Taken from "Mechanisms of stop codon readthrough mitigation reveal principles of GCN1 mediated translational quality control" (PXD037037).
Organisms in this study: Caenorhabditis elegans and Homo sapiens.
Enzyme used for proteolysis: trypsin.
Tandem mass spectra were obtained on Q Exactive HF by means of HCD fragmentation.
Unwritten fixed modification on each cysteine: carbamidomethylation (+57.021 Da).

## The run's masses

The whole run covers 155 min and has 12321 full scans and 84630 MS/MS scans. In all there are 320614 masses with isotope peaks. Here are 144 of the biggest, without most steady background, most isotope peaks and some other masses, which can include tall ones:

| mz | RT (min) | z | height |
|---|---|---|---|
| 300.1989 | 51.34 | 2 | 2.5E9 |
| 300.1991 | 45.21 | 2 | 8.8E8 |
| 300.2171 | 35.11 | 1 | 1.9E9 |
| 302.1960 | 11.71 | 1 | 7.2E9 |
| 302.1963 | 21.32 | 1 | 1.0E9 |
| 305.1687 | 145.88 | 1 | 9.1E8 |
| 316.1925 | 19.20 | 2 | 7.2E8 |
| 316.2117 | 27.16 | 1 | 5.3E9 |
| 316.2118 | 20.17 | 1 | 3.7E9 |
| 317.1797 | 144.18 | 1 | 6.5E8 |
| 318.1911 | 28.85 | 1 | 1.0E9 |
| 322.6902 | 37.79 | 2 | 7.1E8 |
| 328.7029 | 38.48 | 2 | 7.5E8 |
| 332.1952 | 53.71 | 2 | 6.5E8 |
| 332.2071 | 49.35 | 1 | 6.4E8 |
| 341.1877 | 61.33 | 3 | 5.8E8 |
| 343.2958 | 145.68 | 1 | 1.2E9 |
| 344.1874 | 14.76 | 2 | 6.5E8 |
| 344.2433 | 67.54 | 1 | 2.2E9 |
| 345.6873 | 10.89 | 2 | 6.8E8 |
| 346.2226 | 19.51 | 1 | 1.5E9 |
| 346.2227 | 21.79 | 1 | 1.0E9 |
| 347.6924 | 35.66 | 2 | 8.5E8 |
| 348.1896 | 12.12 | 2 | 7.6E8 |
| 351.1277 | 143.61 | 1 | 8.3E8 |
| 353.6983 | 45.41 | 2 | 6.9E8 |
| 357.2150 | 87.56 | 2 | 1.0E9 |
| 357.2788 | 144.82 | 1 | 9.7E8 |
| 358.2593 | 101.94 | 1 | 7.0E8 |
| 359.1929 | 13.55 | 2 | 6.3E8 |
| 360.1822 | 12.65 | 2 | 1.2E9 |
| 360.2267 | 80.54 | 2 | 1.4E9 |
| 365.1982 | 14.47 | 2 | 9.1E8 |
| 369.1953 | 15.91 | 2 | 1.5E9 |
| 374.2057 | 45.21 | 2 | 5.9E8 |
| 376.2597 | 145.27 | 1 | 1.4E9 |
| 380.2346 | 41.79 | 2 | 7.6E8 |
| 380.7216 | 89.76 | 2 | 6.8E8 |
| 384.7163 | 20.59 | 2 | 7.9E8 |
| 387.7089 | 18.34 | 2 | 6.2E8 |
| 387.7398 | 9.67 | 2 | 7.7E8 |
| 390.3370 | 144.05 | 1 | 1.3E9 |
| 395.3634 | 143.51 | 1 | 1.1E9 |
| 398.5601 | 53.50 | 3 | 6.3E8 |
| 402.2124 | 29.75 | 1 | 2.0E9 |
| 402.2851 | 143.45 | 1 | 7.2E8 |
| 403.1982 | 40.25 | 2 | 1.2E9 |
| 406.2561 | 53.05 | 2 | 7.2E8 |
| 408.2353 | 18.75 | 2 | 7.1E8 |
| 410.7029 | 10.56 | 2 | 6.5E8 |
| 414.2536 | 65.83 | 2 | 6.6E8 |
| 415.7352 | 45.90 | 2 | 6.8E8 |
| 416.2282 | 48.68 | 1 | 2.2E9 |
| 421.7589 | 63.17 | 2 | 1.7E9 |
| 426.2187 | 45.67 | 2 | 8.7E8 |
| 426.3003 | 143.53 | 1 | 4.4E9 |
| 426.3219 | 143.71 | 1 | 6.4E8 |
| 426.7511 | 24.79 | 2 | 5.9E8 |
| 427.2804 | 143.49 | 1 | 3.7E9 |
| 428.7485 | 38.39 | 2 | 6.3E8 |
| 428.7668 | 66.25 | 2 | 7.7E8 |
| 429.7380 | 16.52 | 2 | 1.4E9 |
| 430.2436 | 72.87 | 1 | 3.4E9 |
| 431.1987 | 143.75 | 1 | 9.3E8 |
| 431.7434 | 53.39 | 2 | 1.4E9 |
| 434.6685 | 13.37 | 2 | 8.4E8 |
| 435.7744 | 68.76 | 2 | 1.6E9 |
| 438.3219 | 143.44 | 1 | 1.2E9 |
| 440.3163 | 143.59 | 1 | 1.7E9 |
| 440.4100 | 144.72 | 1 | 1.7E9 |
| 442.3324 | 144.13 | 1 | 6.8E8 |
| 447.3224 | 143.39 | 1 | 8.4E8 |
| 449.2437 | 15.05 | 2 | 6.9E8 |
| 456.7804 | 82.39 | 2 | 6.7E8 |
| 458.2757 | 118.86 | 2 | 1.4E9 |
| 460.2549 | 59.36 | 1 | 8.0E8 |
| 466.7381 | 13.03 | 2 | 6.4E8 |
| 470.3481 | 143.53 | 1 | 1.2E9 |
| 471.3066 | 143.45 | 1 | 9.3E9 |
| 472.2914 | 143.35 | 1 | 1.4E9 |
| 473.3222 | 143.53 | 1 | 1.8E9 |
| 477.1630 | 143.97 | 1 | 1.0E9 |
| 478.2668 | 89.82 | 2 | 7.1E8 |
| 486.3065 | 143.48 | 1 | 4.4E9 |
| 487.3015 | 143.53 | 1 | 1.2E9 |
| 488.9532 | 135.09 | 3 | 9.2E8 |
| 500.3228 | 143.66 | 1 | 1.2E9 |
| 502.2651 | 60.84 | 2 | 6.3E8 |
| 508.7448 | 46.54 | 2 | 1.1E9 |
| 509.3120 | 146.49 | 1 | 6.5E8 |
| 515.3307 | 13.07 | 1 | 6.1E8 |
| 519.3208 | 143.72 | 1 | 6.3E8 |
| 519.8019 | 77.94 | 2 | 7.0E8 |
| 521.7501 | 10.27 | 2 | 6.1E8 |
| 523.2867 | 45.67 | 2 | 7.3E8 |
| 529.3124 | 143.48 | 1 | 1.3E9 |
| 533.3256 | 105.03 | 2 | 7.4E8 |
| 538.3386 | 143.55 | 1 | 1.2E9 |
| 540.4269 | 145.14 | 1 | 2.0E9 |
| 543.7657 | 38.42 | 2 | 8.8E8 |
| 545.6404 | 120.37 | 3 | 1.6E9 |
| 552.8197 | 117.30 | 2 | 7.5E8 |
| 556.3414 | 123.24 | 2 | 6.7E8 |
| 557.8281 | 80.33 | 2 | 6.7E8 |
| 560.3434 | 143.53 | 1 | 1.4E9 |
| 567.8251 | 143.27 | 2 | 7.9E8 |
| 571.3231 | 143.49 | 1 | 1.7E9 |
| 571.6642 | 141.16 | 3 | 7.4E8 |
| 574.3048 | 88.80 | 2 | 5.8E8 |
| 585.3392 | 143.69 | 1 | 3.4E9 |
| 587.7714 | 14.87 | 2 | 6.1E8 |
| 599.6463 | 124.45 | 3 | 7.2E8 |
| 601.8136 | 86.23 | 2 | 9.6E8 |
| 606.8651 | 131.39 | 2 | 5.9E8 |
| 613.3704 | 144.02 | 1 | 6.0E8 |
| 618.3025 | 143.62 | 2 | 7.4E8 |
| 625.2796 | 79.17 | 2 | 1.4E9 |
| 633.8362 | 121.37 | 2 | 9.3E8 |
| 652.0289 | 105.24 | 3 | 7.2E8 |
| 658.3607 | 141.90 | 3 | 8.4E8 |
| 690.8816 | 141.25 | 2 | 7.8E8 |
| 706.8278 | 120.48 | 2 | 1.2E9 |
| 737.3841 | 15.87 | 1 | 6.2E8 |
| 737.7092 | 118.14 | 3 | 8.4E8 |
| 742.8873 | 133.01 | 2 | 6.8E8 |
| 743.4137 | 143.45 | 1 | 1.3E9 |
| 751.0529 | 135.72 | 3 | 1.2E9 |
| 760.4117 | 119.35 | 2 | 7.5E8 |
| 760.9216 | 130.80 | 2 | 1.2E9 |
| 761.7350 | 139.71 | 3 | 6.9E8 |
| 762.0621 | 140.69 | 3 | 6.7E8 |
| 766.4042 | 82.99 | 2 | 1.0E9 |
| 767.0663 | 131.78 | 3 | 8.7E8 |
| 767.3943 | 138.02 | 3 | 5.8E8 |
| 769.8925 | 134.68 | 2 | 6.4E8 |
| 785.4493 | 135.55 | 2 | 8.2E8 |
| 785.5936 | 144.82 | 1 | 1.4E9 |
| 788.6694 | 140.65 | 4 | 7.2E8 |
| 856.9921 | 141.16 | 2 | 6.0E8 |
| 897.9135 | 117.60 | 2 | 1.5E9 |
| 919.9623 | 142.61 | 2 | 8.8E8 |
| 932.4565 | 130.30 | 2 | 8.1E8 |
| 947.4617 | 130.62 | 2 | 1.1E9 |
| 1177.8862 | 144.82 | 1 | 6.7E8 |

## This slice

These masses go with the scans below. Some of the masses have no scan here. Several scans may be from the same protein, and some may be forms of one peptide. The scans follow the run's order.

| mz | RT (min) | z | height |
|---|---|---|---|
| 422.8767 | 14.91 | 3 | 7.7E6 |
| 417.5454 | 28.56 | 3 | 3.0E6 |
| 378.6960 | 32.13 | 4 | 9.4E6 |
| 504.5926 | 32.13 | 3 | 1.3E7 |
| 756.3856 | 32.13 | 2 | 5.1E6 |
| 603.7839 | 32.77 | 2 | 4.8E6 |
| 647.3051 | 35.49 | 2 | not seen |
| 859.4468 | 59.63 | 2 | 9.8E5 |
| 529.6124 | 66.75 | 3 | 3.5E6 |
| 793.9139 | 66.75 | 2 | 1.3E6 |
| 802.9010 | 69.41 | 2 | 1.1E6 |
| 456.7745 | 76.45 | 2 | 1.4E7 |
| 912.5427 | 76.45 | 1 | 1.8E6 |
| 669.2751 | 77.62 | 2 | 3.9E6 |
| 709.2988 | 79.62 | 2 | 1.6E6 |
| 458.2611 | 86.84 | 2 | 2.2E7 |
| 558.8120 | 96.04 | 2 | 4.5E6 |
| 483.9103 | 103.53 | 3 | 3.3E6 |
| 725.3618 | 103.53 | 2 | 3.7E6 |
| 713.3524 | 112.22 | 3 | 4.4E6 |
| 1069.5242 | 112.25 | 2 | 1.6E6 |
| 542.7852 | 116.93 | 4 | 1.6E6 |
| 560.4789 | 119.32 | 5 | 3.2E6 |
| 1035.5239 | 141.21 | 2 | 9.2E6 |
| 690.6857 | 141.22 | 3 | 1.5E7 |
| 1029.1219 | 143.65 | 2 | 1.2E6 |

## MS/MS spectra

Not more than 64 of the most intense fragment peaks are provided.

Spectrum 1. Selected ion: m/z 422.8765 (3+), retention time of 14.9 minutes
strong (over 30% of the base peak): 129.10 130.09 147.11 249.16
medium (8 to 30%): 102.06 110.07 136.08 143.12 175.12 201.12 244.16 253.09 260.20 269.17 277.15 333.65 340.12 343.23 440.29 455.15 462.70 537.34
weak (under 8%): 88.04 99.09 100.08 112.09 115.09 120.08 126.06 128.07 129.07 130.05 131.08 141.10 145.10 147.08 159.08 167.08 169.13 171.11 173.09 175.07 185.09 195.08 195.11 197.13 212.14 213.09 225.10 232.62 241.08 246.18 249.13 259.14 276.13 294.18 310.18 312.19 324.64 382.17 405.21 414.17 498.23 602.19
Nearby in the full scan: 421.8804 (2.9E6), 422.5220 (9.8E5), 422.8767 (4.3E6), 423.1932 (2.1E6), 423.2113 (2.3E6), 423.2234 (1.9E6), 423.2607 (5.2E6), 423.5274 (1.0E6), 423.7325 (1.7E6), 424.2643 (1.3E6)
Candidate sequences:
- DSHDM[Oxidation]KPPPVK (confident, 99%)
Protein: Chromo domain-containing protein (cec-5, Q19973)
Ion assignments: 147.11 is y1, 129.10 is y1-18, 130.09 is y1-17, 440.29 is y4, 110.07 is imm. H, 455.15 is b4, 537.34 is y5, 343.23 is y3, 269.17 is y5^2+, 253.09 is int(HD), 340.12 is b3, 462.70 is b8^2+, 88.04 is a1, 195.11 is int(PP), 414.17 is b7^2+, 175.07 is a2, 225.10 is int(SH), 169.13 is int(PV-28), 246.18 is y2, 197.13 is int(PV), 294.18 is int(PPV), 602.19 is b5

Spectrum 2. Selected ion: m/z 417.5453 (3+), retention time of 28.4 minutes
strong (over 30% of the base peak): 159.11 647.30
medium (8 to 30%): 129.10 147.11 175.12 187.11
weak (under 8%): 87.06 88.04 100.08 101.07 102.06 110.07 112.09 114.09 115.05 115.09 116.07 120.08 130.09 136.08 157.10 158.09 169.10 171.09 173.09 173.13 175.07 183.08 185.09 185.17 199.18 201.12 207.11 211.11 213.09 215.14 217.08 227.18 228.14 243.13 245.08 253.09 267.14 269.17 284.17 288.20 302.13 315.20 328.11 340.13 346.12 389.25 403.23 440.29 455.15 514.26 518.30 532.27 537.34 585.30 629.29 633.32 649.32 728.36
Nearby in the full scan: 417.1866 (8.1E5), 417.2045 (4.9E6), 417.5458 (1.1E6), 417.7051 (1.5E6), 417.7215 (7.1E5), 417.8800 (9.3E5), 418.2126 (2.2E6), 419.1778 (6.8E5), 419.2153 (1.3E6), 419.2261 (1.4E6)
Compared with scan 1, this peptide measures about 15.99 Da lighter. Recurring here: that scan's b3, b4, y1, y4, y5 and y5^2+.
Candidate sequences:
- DSHDMKPPPVK (fairly confident, 90%)
Protein: Chromo domain-containing protein (cec-5, Q19973)
Ion assignments: 129.10 is y1-18, 147.11 is y1, 130.09 is y1-17, 110.07 is imm. H, 455.15 is b4, 440.29 is y4, 88.04 is a1, 537.34 is y5, 269.17 is y5^2+, 175.07 is a2, 340.13 is b3

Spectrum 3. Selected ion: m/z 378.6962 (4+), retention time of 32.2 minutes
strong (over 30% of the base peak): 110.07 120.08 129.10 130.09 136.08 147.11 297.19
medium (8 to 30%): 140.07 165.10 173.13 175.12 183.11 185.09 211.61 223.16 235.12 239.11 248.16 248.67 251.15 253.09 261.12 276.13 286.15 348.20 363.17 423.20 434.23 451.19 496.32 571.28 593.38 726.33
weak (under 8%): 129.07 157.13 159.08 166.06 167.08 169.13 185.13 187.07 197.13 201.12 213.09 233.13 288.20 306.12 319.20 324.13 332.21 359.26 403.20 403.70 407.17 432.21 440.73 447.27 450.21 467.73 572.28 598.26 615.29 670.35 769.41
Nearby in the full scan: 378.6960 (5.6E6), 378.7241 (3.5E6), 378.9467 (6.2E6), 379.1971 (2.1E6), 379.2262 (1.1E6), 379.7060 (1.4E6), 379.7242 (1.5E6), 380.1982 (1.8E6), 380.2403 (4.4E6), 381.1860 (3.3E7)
Candidate sequences:
- QTTHFQVVHDATK (confident, 99%)
Protein: Chromo domain-containing protein (cec-5, Q19973)
Ion assignments: 110.07 is imm. H, 120.08 is imm. F, 129.10 is y1-18, 147.11 is y1, 130.09 is y1-17, 286.15 is y5^2+, 571.28 is y5, 434.23 is y4, 363.17 is b6-18^2+, 248.16 is y2, 726.33 is b6-17, 423.20 is int(VHDA), 451.19 is b4-17, 319.20 is y3, 440.73 is y8-17^2+, 213.09 is b2-17, 598.26 is b5-17, 324.13 is int(HDA), 670.35 is y6, 615.29 is b5, 450.21 is b4-18, 769.41 is y7

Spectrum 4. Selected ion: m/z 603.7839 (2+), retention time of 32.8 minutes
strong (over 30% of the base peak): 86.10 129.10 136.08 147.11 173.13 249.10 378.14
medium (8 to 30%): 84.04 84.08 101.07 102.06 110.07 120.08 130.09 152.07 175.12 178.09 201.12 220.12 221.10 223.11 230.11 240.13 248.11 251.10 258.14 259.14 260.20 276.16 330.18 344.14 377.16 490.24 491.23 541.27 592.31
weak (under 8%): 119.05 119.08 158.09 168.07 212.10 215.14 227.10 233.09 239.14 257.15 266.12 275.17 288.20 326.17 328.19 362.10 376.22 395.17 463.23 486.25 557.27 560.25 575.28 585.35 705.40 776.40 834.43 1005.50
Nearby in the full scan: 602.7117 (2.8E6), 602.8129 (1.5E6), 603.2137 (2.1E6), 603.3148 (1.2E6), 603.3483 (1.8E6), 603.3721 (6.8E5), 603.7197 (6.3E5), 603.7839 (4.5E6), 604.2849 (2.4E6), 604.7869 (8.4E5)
Candidate sequences: not identified

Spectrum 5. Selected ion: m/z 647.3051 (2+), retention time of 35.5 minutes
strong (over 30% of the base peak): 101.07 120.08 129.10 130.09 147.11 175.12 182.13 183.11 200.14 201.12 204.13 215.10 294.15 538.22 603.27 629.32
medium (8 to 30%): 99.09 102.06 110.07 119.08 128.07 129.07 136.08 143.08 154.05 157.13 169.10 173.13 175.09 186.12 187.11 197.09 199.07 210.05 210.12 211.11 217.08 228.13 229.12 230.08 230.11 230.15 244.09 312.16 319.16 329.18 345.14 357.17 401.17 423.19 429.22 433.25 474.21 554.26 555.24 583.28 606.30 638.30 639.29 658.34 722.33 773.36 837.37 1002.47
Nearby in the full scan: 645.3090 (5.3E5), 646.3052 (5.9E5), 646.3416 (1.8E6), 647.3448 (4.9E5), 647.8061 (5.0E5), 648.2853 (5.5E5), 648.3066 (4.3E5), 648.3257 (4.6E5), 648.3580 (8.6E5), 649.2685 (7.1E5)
Candidate sequences:
- QVTQDAIDEM[Oxidation]K (confident, 99%)
Protein: Adenylosuccinate lyase (adsl-1, Q21774)
Ion assignments: 200.14 is a2, 129.10 is y1-18, 147.11 is y1, 101.07 is a1, 538.22 is y4, 130.09 is y1-17, 294.15 is y2, 102.06 is imm. E, 312.16 is b3-17, 228.13 is b2, 1002.47 is y9-64, 230.15 is y2-64, 345.14 is int(TQD), 638.30 is p-18^2+, 423.19 is y3, 211.11 is b2-17, 773.36 is y7-64, 210.12 is b2-18, 837.37 is y7, 722.33 is y6, 474.21 is y8-18^2+, 658.34 is y6-64, 583.28 is y10^2+, 329.18 is b3, 554.26 is b5-18, 555.24 is b5-17

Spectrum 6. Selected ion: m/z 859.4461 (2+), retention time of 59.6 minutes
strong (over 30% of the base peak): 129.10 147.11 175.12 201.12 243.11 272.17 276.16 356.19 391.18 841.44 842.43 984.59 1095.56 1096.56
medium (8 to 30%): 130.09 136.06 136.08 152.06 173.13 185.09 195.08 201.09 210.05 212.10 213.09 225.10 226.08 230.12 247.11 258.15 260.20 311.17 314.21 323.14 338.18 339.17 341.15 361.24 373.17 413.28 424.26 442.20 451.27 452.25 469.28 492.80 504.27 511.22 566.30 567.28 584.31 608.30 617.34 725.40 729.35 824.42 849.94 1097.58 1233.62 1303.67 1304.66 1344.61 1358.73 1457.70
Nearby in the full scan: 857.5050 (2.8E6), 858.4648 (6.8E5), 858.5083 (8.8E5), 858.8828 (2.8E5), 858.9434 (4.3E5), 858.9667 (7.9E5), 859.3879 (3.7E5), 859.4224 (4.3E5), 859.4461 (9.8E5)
Candidate sequences:
- ETQTSADPGRETALLK as its M+1 isotope (fairly confident, 85%)
- another sequence or form (doubtful, 15%)
Protein: Zasp-like motif domain-containing protein (pqn-22, H2KZA3)
Ion assignments: 984.59 is y9, 147.11 is y1, 129.10 is y1-18, 260.20 is y2, 130.09 is y1-17, 341.15 is b3-18, 492.80 is y9^2+, 1358.73 is y13, 213.09 is b2-18, 1457.70 is b14, 849.94 is p-18^2+, 729.35 is b14^2+, 1344.61 is b13, 442.20 is b4-18

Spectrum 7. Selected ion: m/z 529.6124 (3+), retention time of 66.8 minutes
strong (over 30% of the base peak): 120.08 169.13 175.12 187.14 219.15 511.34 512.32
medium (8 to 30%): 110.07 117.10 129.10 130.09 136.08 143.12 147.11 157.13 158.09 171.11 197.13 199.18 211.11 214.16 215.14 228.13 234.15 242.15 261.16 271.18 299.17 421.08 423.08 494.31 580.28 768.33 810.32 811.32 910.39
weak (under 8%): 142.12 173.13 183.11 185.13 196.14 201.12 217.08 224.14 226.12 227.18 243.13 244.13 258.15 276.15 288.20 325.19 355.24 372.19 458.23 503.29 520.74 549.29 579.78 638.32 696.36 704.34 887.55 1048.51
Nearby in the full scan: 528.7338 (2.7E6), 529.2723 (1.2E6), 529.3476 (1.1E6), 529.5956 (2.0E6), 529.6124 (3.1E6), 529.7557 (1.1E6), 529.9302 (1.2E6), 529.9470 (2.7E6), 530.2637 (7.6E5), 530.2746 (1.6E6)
Candidate sequences:
- TIPVQSAGHFSEVSK (confident, 99%)
Protein: Zasp-like motif domain-containing protein (pqn-22, H2KZA3)
Ion assignments: 120.08 is imm. F, 187.14 is a2, 147.11 is y1, 129.10 is y1-18, 110.07 is imm. H, 197.13 is b2-18, 215.14 is b2, 130.09 is y1-17, 580.28 is y11-17^2+, 234.15 is y2, 579.78 is y11-18^2+, 1048.51 is y10, 458.23 is y13^3+, 325.19 is int(PVQ), 696.36 is y6, 638.32 is y12^2+, 549.29 is y5

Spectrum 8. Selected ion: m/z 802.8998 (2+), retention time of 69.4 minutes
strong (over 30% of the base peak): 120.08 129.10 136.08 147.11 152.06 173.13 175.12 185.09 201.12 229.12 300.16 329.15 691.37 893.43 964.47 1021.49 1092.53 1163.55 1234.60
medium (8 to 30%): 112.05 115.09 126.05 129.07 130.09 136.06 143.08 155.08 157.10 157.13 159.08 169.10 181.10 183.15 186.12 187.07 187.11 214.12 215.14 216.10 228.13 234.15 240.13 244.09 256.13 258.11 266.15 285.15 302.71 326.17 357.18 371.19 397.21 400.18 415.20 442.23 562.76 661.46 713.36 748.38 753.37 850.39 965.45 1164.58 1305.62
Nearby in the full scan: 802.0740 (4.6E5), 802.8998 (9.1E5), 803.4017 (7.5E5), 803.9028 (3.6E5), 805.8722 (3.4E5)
Candidate sequences:
- LDAAAAAGASDSATGLSR (confident, 99%)
Protein: WD_REPEATS_REGION domain-containing protein (rbc-2, Q9BL05)
Ion assignments: 1021.49 is y11, 1092.53 is y12, 175.12 is y1, 1163.55 is y13, 300.16 is b3, 329.15 is int(DAAA), 229.12 is b2, 1234.60 is y14, 201.12 is a2, 893.43 is y9, 691.37 is y7, 964.47 is y10, 285.15 is int(AAAA), 258.11 is int(DAA), 214.12 is int(AAA), 442.23 is b5, 371.19 is b4, 216.10 is int(GAS)

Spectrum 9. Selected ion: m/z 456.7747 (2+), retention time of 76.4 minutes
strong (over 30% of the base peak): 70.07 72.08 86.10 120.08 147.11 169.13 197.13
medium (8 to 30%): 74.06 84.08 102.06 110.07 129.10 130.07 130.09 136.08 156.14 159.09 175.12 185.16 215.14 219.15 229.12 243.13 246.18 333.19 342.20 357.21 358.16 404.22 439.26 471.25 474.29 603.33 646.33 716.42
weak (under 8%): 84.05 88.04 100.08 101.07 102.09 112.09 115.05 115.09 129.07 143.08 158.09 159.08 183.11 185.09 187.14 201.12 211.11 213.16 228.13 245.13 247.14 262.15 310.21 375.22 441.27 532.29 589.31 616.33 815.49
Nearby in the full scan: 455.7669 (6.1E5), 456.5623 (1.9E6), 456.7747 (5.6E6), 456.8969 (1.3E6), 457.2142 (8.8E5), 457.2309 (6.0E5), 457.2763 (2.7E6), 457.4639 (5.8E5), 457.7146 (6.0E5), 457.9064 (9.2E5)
Candidate sequences:
- PVIEVEVK (fairly confident, 90%)
Protein: Heat shock protein 70 (CELE_F44E5.4, G5ECU5)
Ion assignments: 169.13 is a2, 70.07 is imm. P, 86.10 is imm. L/I, 72.08 is imm. V, 197.13 is b2, 147.11 is y1, 129.10 is y1-18, 246.18 is y2, 716.42 is y6, 84.08 is imm. K-17, 130.09 is y1-17, 185.16 is int(VI-28), 342.20 is int(VIE), 243.13 is int(IE), 229.12 is int(EV), 471.25 is int(IEVE), 474.29 is y4, 215.14 is int(IE-28), 102.06 is imm. E, 357.21 is y3-18, 603.33 is y5, 358.16 is int(EVE), 213.16 is int(VI), 815.49 is y7, 84.05 is imm. E-18, 201.12 is int(EV-28), 375.22 is y3, 310.21 is b3, 211.11 is int(EV-18), 441.27 is int(VIEV)

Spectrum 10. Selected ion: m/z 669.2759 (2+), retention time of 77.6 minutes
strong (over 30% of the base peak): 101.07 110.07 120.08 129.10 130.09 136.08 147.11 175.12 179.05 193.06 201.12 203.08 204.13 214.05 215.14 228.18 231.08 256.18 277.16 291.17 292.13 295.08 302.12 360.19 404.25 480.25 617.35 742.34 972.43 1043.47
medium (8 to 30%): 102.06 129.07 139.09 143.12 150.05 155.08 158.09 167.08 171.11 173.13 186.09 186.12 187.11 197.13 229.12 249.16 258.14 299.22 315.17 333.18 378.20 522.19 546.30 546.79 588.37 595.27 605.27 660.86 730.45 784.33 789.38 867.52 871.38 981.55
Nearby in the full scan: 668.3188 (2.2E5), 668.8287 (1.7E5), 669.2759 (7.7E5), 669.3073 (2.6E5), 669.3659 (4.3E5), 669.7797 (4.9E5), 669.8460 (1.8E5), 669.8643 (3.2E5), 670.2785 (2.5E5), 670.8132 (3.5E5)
Candidate sequences:
- M[Oxidation]M[Oxidation]ATEFDFEGK (confident, 99%)
Protein: Chromo domain-containing protein (cec-5, Q19973)
Ion assignments: 204.13 is y2, 120.08 is imm. F, 129.10 is y1-18, 147.11 is y1, 295.08 is b2, 972.43 is y8, 231.08 is b2-64, 1043.47 is y9, 130.09 is y1-17, 302.12 is b3-64, 480.25 is y4, 742.34 is y6, 333.18 is y3, 102.06 is imm. E, 315.17 is y3-18, 595.27 is y5, 186.12 is y2-18, 187.11 is y2-17, 871.38 is y7

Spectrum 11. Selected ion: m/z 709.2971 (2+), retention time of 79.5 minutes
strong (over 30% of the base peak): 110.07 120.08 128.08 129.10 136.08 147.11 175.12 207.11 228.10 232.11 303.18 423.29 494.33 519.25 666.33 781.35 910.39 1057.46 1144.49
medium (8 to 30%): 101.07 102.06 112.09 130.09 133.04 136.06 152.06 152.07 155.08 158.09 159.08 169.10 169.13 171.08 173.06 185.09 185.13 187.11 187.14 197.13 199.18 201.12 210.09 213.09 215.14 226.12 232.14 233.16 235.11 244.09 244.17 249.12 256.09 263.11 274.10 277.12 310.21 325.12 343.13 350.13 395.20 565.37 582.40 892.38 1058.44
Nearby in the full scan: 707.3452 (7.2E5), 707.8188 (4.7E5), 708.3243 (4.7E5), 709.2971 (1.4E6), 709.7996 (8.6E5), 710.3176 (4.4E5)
Candidate sequences:
- DGTSFEDFSEQR (confident, 99%)
Protein: Putative endoplasmic reticulum metallopeptidase 1-A (B0495.7, Q09216)
Ion assignments: 120.08 is imm. F, 175.12 is y1, 910.39 is y7, 781.35 is y6, 1057.46 is y8, 666.33 is y5, 303.18 is y2, 1144.49 is y9, 519.25 is y4, 256.09 is b3-18, 173.06 is b2, 343.13 is b4-18, 102.06 is imm. E, 158.09 is y1-17, 274.10 is b3, 892.38 is y7-18, 350.13 is int(DFS), 112.09 is imm. R-17, 101.07 is imm. Q

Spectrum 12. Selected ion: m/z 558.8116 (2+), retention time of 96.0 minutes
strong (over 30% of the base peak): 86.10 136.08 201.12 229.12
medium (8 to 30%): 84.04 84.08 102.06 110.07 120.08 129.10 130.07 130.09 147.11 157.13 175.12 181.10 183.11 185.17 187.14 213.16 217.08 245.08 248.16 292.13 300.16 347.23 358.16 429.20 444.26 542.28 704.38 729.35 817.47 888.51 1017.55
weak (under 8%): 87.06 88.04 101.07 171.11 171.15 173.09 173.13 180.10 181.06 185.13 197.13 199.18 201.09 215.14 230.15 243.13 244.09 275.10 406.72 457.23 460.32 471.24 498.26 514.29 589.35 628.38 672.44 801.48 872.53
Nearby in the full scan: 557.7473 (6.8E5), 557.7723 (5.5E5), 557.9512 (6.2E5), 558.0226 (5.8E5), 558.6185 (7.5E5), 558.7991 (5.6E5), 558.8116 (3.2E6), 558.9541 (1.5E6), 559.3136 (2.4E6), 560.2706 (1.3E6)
Candidate sequences:
- VEALDELVTK (confident, 99%)
Protein: Adenylosuccinate lyase (adsl-1, Q21774)
Ion assignments: 201.12 is a2, 86.10 is imm. L/I, 229.12 is b2, 888.51 is y8, 245.08 is int(DE), 300.16 is b3, 248.16 is y2, 358.16 is int(LDE), 147.11 is y1, 102.06 is imm. E, 129.10 is y1-18, 704.38 is y6, 213.16 is int(LV), 185.17 is int(LV-28), 347.23 is y3, 429.20 is int(EALD), 84.08 is imm. K-17, 217.08 is int(DE-28), 130.09 is y1-17, 817.47 is y7, 157.13 is int(AL-28), 84.04 is imm. E-18, 1017.55 is y9, 185.13 is int(AL), 589.35 is y5, 215.14 is int(EL-28), 201.09 is int(EA), 243.13 is int(EL), 460.32 is y4, 173.09 is int(EA-28), 457.23 is int(DELV), 471.24 is int(LDEL), 230.15 is y2-18, 88.04 is imm. D

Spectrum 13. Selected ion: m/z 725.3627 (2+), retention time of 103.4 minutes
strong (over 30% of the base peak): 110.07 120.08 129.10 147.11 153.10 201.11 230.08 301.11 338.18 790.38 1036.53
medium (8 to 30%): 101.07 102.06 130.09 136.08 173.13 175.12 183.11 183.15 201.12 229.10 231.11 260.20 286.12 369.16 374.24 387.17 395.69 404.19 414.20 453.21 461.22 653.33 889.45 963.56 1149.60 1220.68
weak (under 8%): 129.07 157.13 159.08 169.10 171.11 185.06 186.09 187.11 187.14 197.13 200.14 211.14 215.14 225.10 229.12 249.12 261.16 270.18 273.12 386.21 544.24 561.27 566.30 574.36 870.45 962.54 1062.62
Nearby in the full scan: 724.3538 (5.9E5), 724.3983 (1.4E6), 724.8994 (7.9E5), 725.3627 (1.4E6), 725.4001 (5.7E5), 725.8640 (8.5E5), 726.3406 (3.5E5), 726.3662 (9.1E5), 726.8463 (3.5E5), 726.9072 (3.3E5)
Candidate sequences:
- DNALFVHSLDYR (confident, 99%)
Protein: Putative endoplasmic reticulum metallopeptidase 1-A (B0495.7, Q09216)
Ion assignments: 338.18 is y2, 301.11 is b3, 230.08 is b2, 110.07 is imm. H, 120.08 is imm. F, 790.38 is y6, 1036.53 is y8, 136.08 is imm. Y, 175.12 is y1, 889.45 is y7, 653.33 is y5, 414.20 is b4, 201.12 is int(SL), 453.21 is y3, 395.69 is y6^2+, 173.13 is int(SL-28), 1149.60 is y9, 183.11 is int(SL-18), 186.09 is int(NA), 229.12 is int(LD), 261.16 is int(LF), 561.27 is b5, 273.12 is a3, 544.24 is b5-17, 225.10 is int(HS), 566.30 is y4, 386.21 is a4

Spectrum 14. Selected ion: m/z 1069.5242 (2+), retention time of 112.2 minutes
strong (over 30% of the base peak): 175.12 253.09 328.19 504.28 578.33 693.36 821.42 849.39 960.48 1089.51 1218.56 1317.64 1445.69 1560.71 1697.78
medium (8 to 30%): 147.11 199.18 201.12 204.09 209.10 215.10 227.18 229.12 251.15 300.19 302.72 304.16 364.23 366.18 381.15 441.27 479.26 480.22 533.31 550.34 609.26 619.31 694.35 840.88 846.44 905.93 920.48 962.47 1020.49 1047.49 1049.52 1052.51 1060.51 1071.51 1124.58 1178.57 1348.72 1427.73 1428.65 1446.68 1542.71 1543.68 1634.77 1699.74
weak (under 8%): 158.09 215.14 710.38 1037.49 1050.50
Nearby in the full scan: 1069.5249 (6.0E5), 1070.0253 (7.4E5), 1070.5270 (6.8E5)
Candidate sequences:
- VDILHDQVEENGGLDSLER (confident, 99%)
Protein: Importin subunit alpha-2 (ima-2, P91276)
Ion assignments: 504.28 is y4, 1560.71 is y14, 849.39 is y15^2+, 1218.56 is y11, 328.19 is b3, 1697.78 is y15, 175.12 is y1, 1445.69 is y13, 253.09 is int(HD), 1317.64 is y12, 578.33 is b5, 960.48 is y9, 1089.51 is y10, 693.36 is b6, 821.42 is b7, 846.44 is y8, 550.34 is a5, 1060.51 is p-18^2+, 1428.65 is y13-17, 215.10 is b2, 366.18 is int(LHD), 920.48 is b8, 251.15 is int(LH), 905.93 is y16^2+, 962.47 is y17^2+, 480.22 is int(HDQV), 840.88 is y15-17^2+, 479.26 is int(DILH), 1634.77 is b15, 381.15 is int(HDQ), 201.12 is int(SL), 619.31 is y5, 441.27 is b4, 199.18 is int(IL-28), 300.19 is a3, 1178.57 is b10, 229.12 is int(DI), 364.23 is int(ILH), 304.16 is y2, 1049.52 is b9, 227.18 is int(IL), 1071.51 is y10-18, 1543.68 is y14-17, 1542.71 is y14-18, 158.09 is y1-17

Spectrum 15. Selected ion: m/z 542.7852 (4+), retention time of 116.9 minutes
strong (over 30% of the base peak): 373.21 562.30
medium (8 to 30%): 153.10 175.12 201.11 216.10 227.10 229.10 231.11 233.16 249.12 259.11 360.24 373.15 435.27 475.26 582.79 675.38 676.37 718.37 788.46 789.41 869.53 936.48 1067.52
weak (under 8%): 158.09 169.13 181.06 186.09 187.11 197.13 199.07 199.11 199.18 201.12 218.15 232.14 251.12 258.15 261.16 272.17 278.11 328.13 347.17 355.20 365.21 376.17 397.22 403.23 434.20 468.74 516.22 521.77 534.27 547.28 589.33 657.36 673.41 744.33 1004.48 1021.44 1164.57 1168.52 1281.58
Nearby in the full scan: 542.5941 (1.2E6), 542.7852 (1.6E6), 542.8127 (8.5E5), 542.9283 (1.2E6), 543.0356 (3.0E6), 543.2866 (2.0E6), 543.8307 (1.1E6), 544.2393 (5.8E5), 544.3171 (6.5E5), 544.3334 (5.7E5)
Candidate sequences:
- LFNTHYVEYNVLLSN[Deamidated]GRK (fairly confident, 85%)
- another sequence or form (doubtful, 15%)
Protein: Chromo domain-containing protein (cec-5, Q19973)
Ion assignments: 562.30 is y5, 675.38 is y6, 869.53 is y8-18, 360.24 is y3, 233.16 is a2, 788.46 is y7, 475.26 is y4, 435.27 is y8-18^2+, 1004.48 is b8, 657.36 is y6-18, 261.16 is b2, 516.22 is int(NTHY)

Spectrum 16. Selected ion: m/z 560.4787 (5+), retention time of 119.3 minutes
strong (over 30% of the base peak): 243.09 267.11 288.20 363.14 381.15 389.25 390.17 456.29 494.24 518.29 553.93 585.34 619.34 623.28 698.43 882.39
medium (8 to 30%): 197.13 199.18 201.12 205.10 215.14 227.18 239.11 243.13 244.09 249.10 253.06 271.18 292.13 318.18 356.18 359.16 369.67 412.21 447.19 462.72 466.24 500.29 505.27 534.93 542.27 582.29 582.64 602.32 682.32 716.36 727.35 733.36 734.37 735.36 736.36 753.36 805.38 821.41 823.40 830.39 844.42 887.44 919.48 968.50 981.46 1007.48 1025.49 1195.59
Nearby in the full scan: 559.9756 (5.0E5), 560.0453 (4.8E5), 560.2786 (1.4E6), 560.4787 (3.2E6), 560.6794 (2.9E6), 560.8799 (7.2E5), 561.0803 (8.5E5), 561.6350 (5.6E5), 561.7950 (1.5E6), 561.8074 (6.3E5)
Candidate sequences:
- HENIELSVATHYAHGIYQDTETLR as its M+1 isotope (confident, 99%)
Protein: Putative endoplasmic reticulum metallopeptidase 1-A (B0495.7, Q09216)
Ion assignments: 518.29 is y4, 389.25 is y3, 494.24 is b4, 623.28 is b5, 381.15 is b3, 363.14 is b3-18, 619.34 is y5, 267.11 is b2, 553.93 is b15^3+, 288.20 is y2, 734.37 is y6, 466.24 is a4, 201.12 is int(LS), 215.14 is int(TL), 736.36 is b6, 500.29 is y4-18, 830.39 is b15^2+, 239.11 is a2, 243.13 is int(IE), 716.36 is y6-18, 534.93 is b14^3+, 1025.49 is y8, 805.38 is b7-18, 292.13 is int(YQ), 733.36 is b13^2+, 1007.48 is y8-18, 271.18 is y2-17, 887.44 is y23^3+, 602.32 is y5-17, 1195.59 is y10, 844.42 is y22^3+, 197.13 is int(TL-18), 244.09 is int(EN), 249.10 is b2-18

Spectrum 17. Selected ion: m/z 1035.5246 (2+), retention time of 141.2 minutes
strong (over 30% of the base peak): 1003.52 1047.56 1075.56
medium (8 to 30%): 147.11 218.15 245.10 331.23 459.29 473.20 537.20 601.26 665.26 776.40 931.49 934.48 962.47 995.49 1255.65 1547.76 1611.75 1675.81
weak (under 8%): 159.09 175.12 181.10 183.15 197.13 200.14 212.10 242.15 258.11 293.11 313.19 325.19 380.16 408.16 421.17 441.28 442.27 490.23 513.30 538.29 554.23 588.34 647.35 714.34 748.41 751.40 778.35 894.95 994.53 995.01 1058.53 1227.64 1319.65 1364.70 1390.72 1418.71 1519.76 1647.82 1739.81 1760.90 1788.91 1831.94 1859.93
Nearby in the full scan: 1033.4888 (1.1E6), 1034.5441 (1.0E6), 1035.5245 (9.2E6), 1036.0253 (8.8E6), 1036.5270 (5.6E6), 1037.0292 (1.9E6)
Candidate sequences:
- RLTFEEWLPM[Oxidation]YEQLAK (confident, 99%)
Protein: Myosin, essential light chain (mlc-3, P53014)
Ion assignments: 1075.56 is b8, 1003.52 is p-64^2+, 1047.56 is a8, 218.15 is y2, 962.47 is b7, 931.49 is y8-64, 245.10 is int(PM[Oxidation]), 776.40 is b6, 1547.76 is b12-64, 147.11 is y1, 331.23 is y3, 537.20 is int(PM[Oxidation]YE), 665.26 is int(PM[Oxidation]YEQ), 995.49 is y8, 1675.81 is b13-64, 459.29 is y4, 1611.75 is b12, 934.48 is a7, 1255.65 is b10-64, 408.16 is int(PM[Oxidation]Y), 1319.65 is b10, 442.27 is y4-17, 647.35 is b5, 1788.91 is b14-64, 1058.53 is b8-17, 588.34 is y5, 1739.81 is b13, 200.14 is y2-18, 1418.71 is b11-64, 1859.93 is b15-64, 421.17 is int(YEQ), 751.40 is y6, 159.09 is imm. W, 293.11 is int(YE), 258.11 is int(EQ), 441.28 is y4-18, 778.35 is int(PM[Oxidation]YEQL), 242.15 is int(QL), 313.19 is int(QLA), 538.29 is b8^2+

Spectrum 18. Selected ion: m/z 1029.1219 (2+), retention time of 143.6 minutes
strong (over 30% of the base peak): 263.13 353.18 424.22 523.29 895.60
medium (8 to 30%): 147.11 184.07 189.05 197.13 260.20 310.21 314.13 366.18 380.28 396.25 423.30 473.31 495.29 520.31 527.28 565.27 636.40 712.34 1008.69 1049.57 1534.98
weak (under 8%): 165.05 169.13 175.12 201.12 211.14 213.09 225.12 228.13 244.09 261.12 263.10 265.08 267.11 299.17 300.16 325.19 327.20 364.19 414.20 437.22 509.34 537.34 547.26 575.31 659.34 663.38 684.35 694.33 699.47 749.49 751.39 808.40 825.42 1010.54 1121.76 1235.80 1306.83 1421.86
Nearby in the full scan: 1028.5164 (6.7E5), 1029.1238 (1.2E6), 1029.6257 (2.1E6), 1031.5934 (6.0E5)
Candidate sequences:
- [Gln->pyro-Glu]-QIQAVLDANLLPVLINVLK (confident, 99%)
Protein: Importin subunit alpha-2 (ima-2, P91276)
Ion assignments: 424.22 is b4, 353.18 is b3, 523.29 is b5, 895.60 is y8, 473.31 is y4, 260.20 is y2, 310.21 is int(LPV), 1534.98 is y14, 1049.57 is b10, 1008.69 is y9, 147.11 is y1, 197.13 is a2, 495.29 is a5, 423.30 is int(LLPV), 1235.80 is y11, 1421.86 is y13, 225.12 is b2, 537.34 is int(PVLIN), 414.20 is int(LDAN), 699.47 is y6, 211.14 is int(LP), 228.13 is int(NL), 1306.83 is y12, 299.17 is int(QAV), 325.19 is a3, 1121.76 is y10, 300.16 is int(LDA), 327.20 is int(INV), 751.39 is b7

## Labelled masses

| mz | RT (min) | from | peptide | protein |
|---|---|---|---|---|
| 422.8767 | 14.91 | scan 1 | DSHDM[Oxidation]KPPPVK | cec-5 |
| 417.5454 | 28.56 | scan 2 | DSHDMKPPPVK | cec-5 |
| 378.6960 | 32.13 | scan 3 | QTTHFQVVHDATK | cec-5 |
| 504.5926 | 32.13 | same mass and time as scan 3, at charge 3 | QTTHFQVVHDATK | cec-5 |
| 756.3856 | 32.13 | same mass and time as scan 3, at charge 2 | QTTHFQVVHDATK | cec-5 |
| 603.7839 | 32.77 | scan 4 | not assigned | - |
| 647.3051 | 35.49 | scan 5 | QVTQDAIDEM[Oxidation]K | adsl-1 |
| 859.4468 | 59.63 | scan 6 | ETQTSADPGRETALLK as its M+1 isotope | pqn-22 |
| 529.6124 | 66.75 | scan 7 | TIPVQSAGHFSEVSK | pqn-22 |
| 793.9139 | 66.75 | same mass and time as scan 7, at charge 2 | TIPVQSAGHFSEVSK | pqn-22 |
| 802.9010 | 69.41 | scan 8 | LDAAAAAGASDSATGLSR | rbc-2 |
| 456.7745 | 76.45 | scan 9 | PVIEVEVK | Heat shock protein 70 (G5ECU5) |
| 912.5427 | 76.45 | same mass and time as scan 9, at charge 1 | PVIEVEVK | Heat shock protein 70 (G5ECU5) |
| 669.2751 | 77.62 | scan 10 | M[Oxidation]M[Oxidation]ATEFDFEGK | cec-5 |
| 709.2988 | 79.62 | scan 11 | DGTSFEDFSEQR | B0495.7 |
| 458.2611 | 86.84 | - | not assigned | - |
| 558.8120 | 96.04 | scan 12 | VEALDELVTK | adsl-1 |
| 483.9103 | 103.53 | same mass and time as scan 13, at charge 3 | DNALFVHSLDYR | B0495.7 |
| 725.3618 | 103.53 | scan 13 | DNALFVHSLDYR | B0495.7 |
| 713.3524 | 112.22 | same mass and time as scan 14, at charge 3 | VDILHDQVEENGGLDSLER | ima-2 |
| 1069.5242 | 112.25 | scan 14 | VDILHDQVEENGGLDSLER | ima-2 |
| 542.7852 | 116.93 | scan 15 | LFNTHYVEYNVLLSN[Deamidated]GRK | cec-5 |
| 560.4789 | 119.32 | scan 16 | HENIELSVATHYAHGIYQDTETLR as its M+1 isotope | B0495.7 |
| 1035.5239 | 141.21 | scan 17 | RLTFEEWLPM[Oxidation]YEQLAK | mlc-3 |
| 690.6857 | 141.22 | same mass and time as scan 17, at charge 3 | RLTFEEWLPM[Oxidation]YEQLAK | mlc-3 |
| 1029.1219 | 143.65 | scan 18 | [Gln->pyro-Glu]-QIQAVLDANLLPVLINVLK | ima-2 |

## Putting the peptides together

- Scans 1, 2, 3, 10 and 15: 4 peptides of Chromo domain-containing protein (cec-5, Q19973). These scans cover residues 20-32, 63-91 and 167-177 of its 374 residues.
- Scans 5 and 12: 2 peptides of Adenylosuccinate lyase (adsl-1, Q21774). These scans cover residues 52-62 and 215-224 of its 478 residues.
- Scans 6 and 7: 2 peptides of Zasp-like motif domain-containing protein (pqn-22, H2KZA3). These scans cover residues 772-786 and 1112-1127 of its 1165 residues.
- Scans 11, 13 and 16: 3 peptides of Putative endoplasmic reticulum metallopeptidase 1-A (B0495.7, Q09216). These scans cover residues 66-77, 673-684 and 834-857 of its 895 residues.
- Scans 14 and 18: 2 peptides of Importin subunit alpha-2 (ima-2, P91276). These scans cover residues 379-397 and 469-487 of its 531 residues.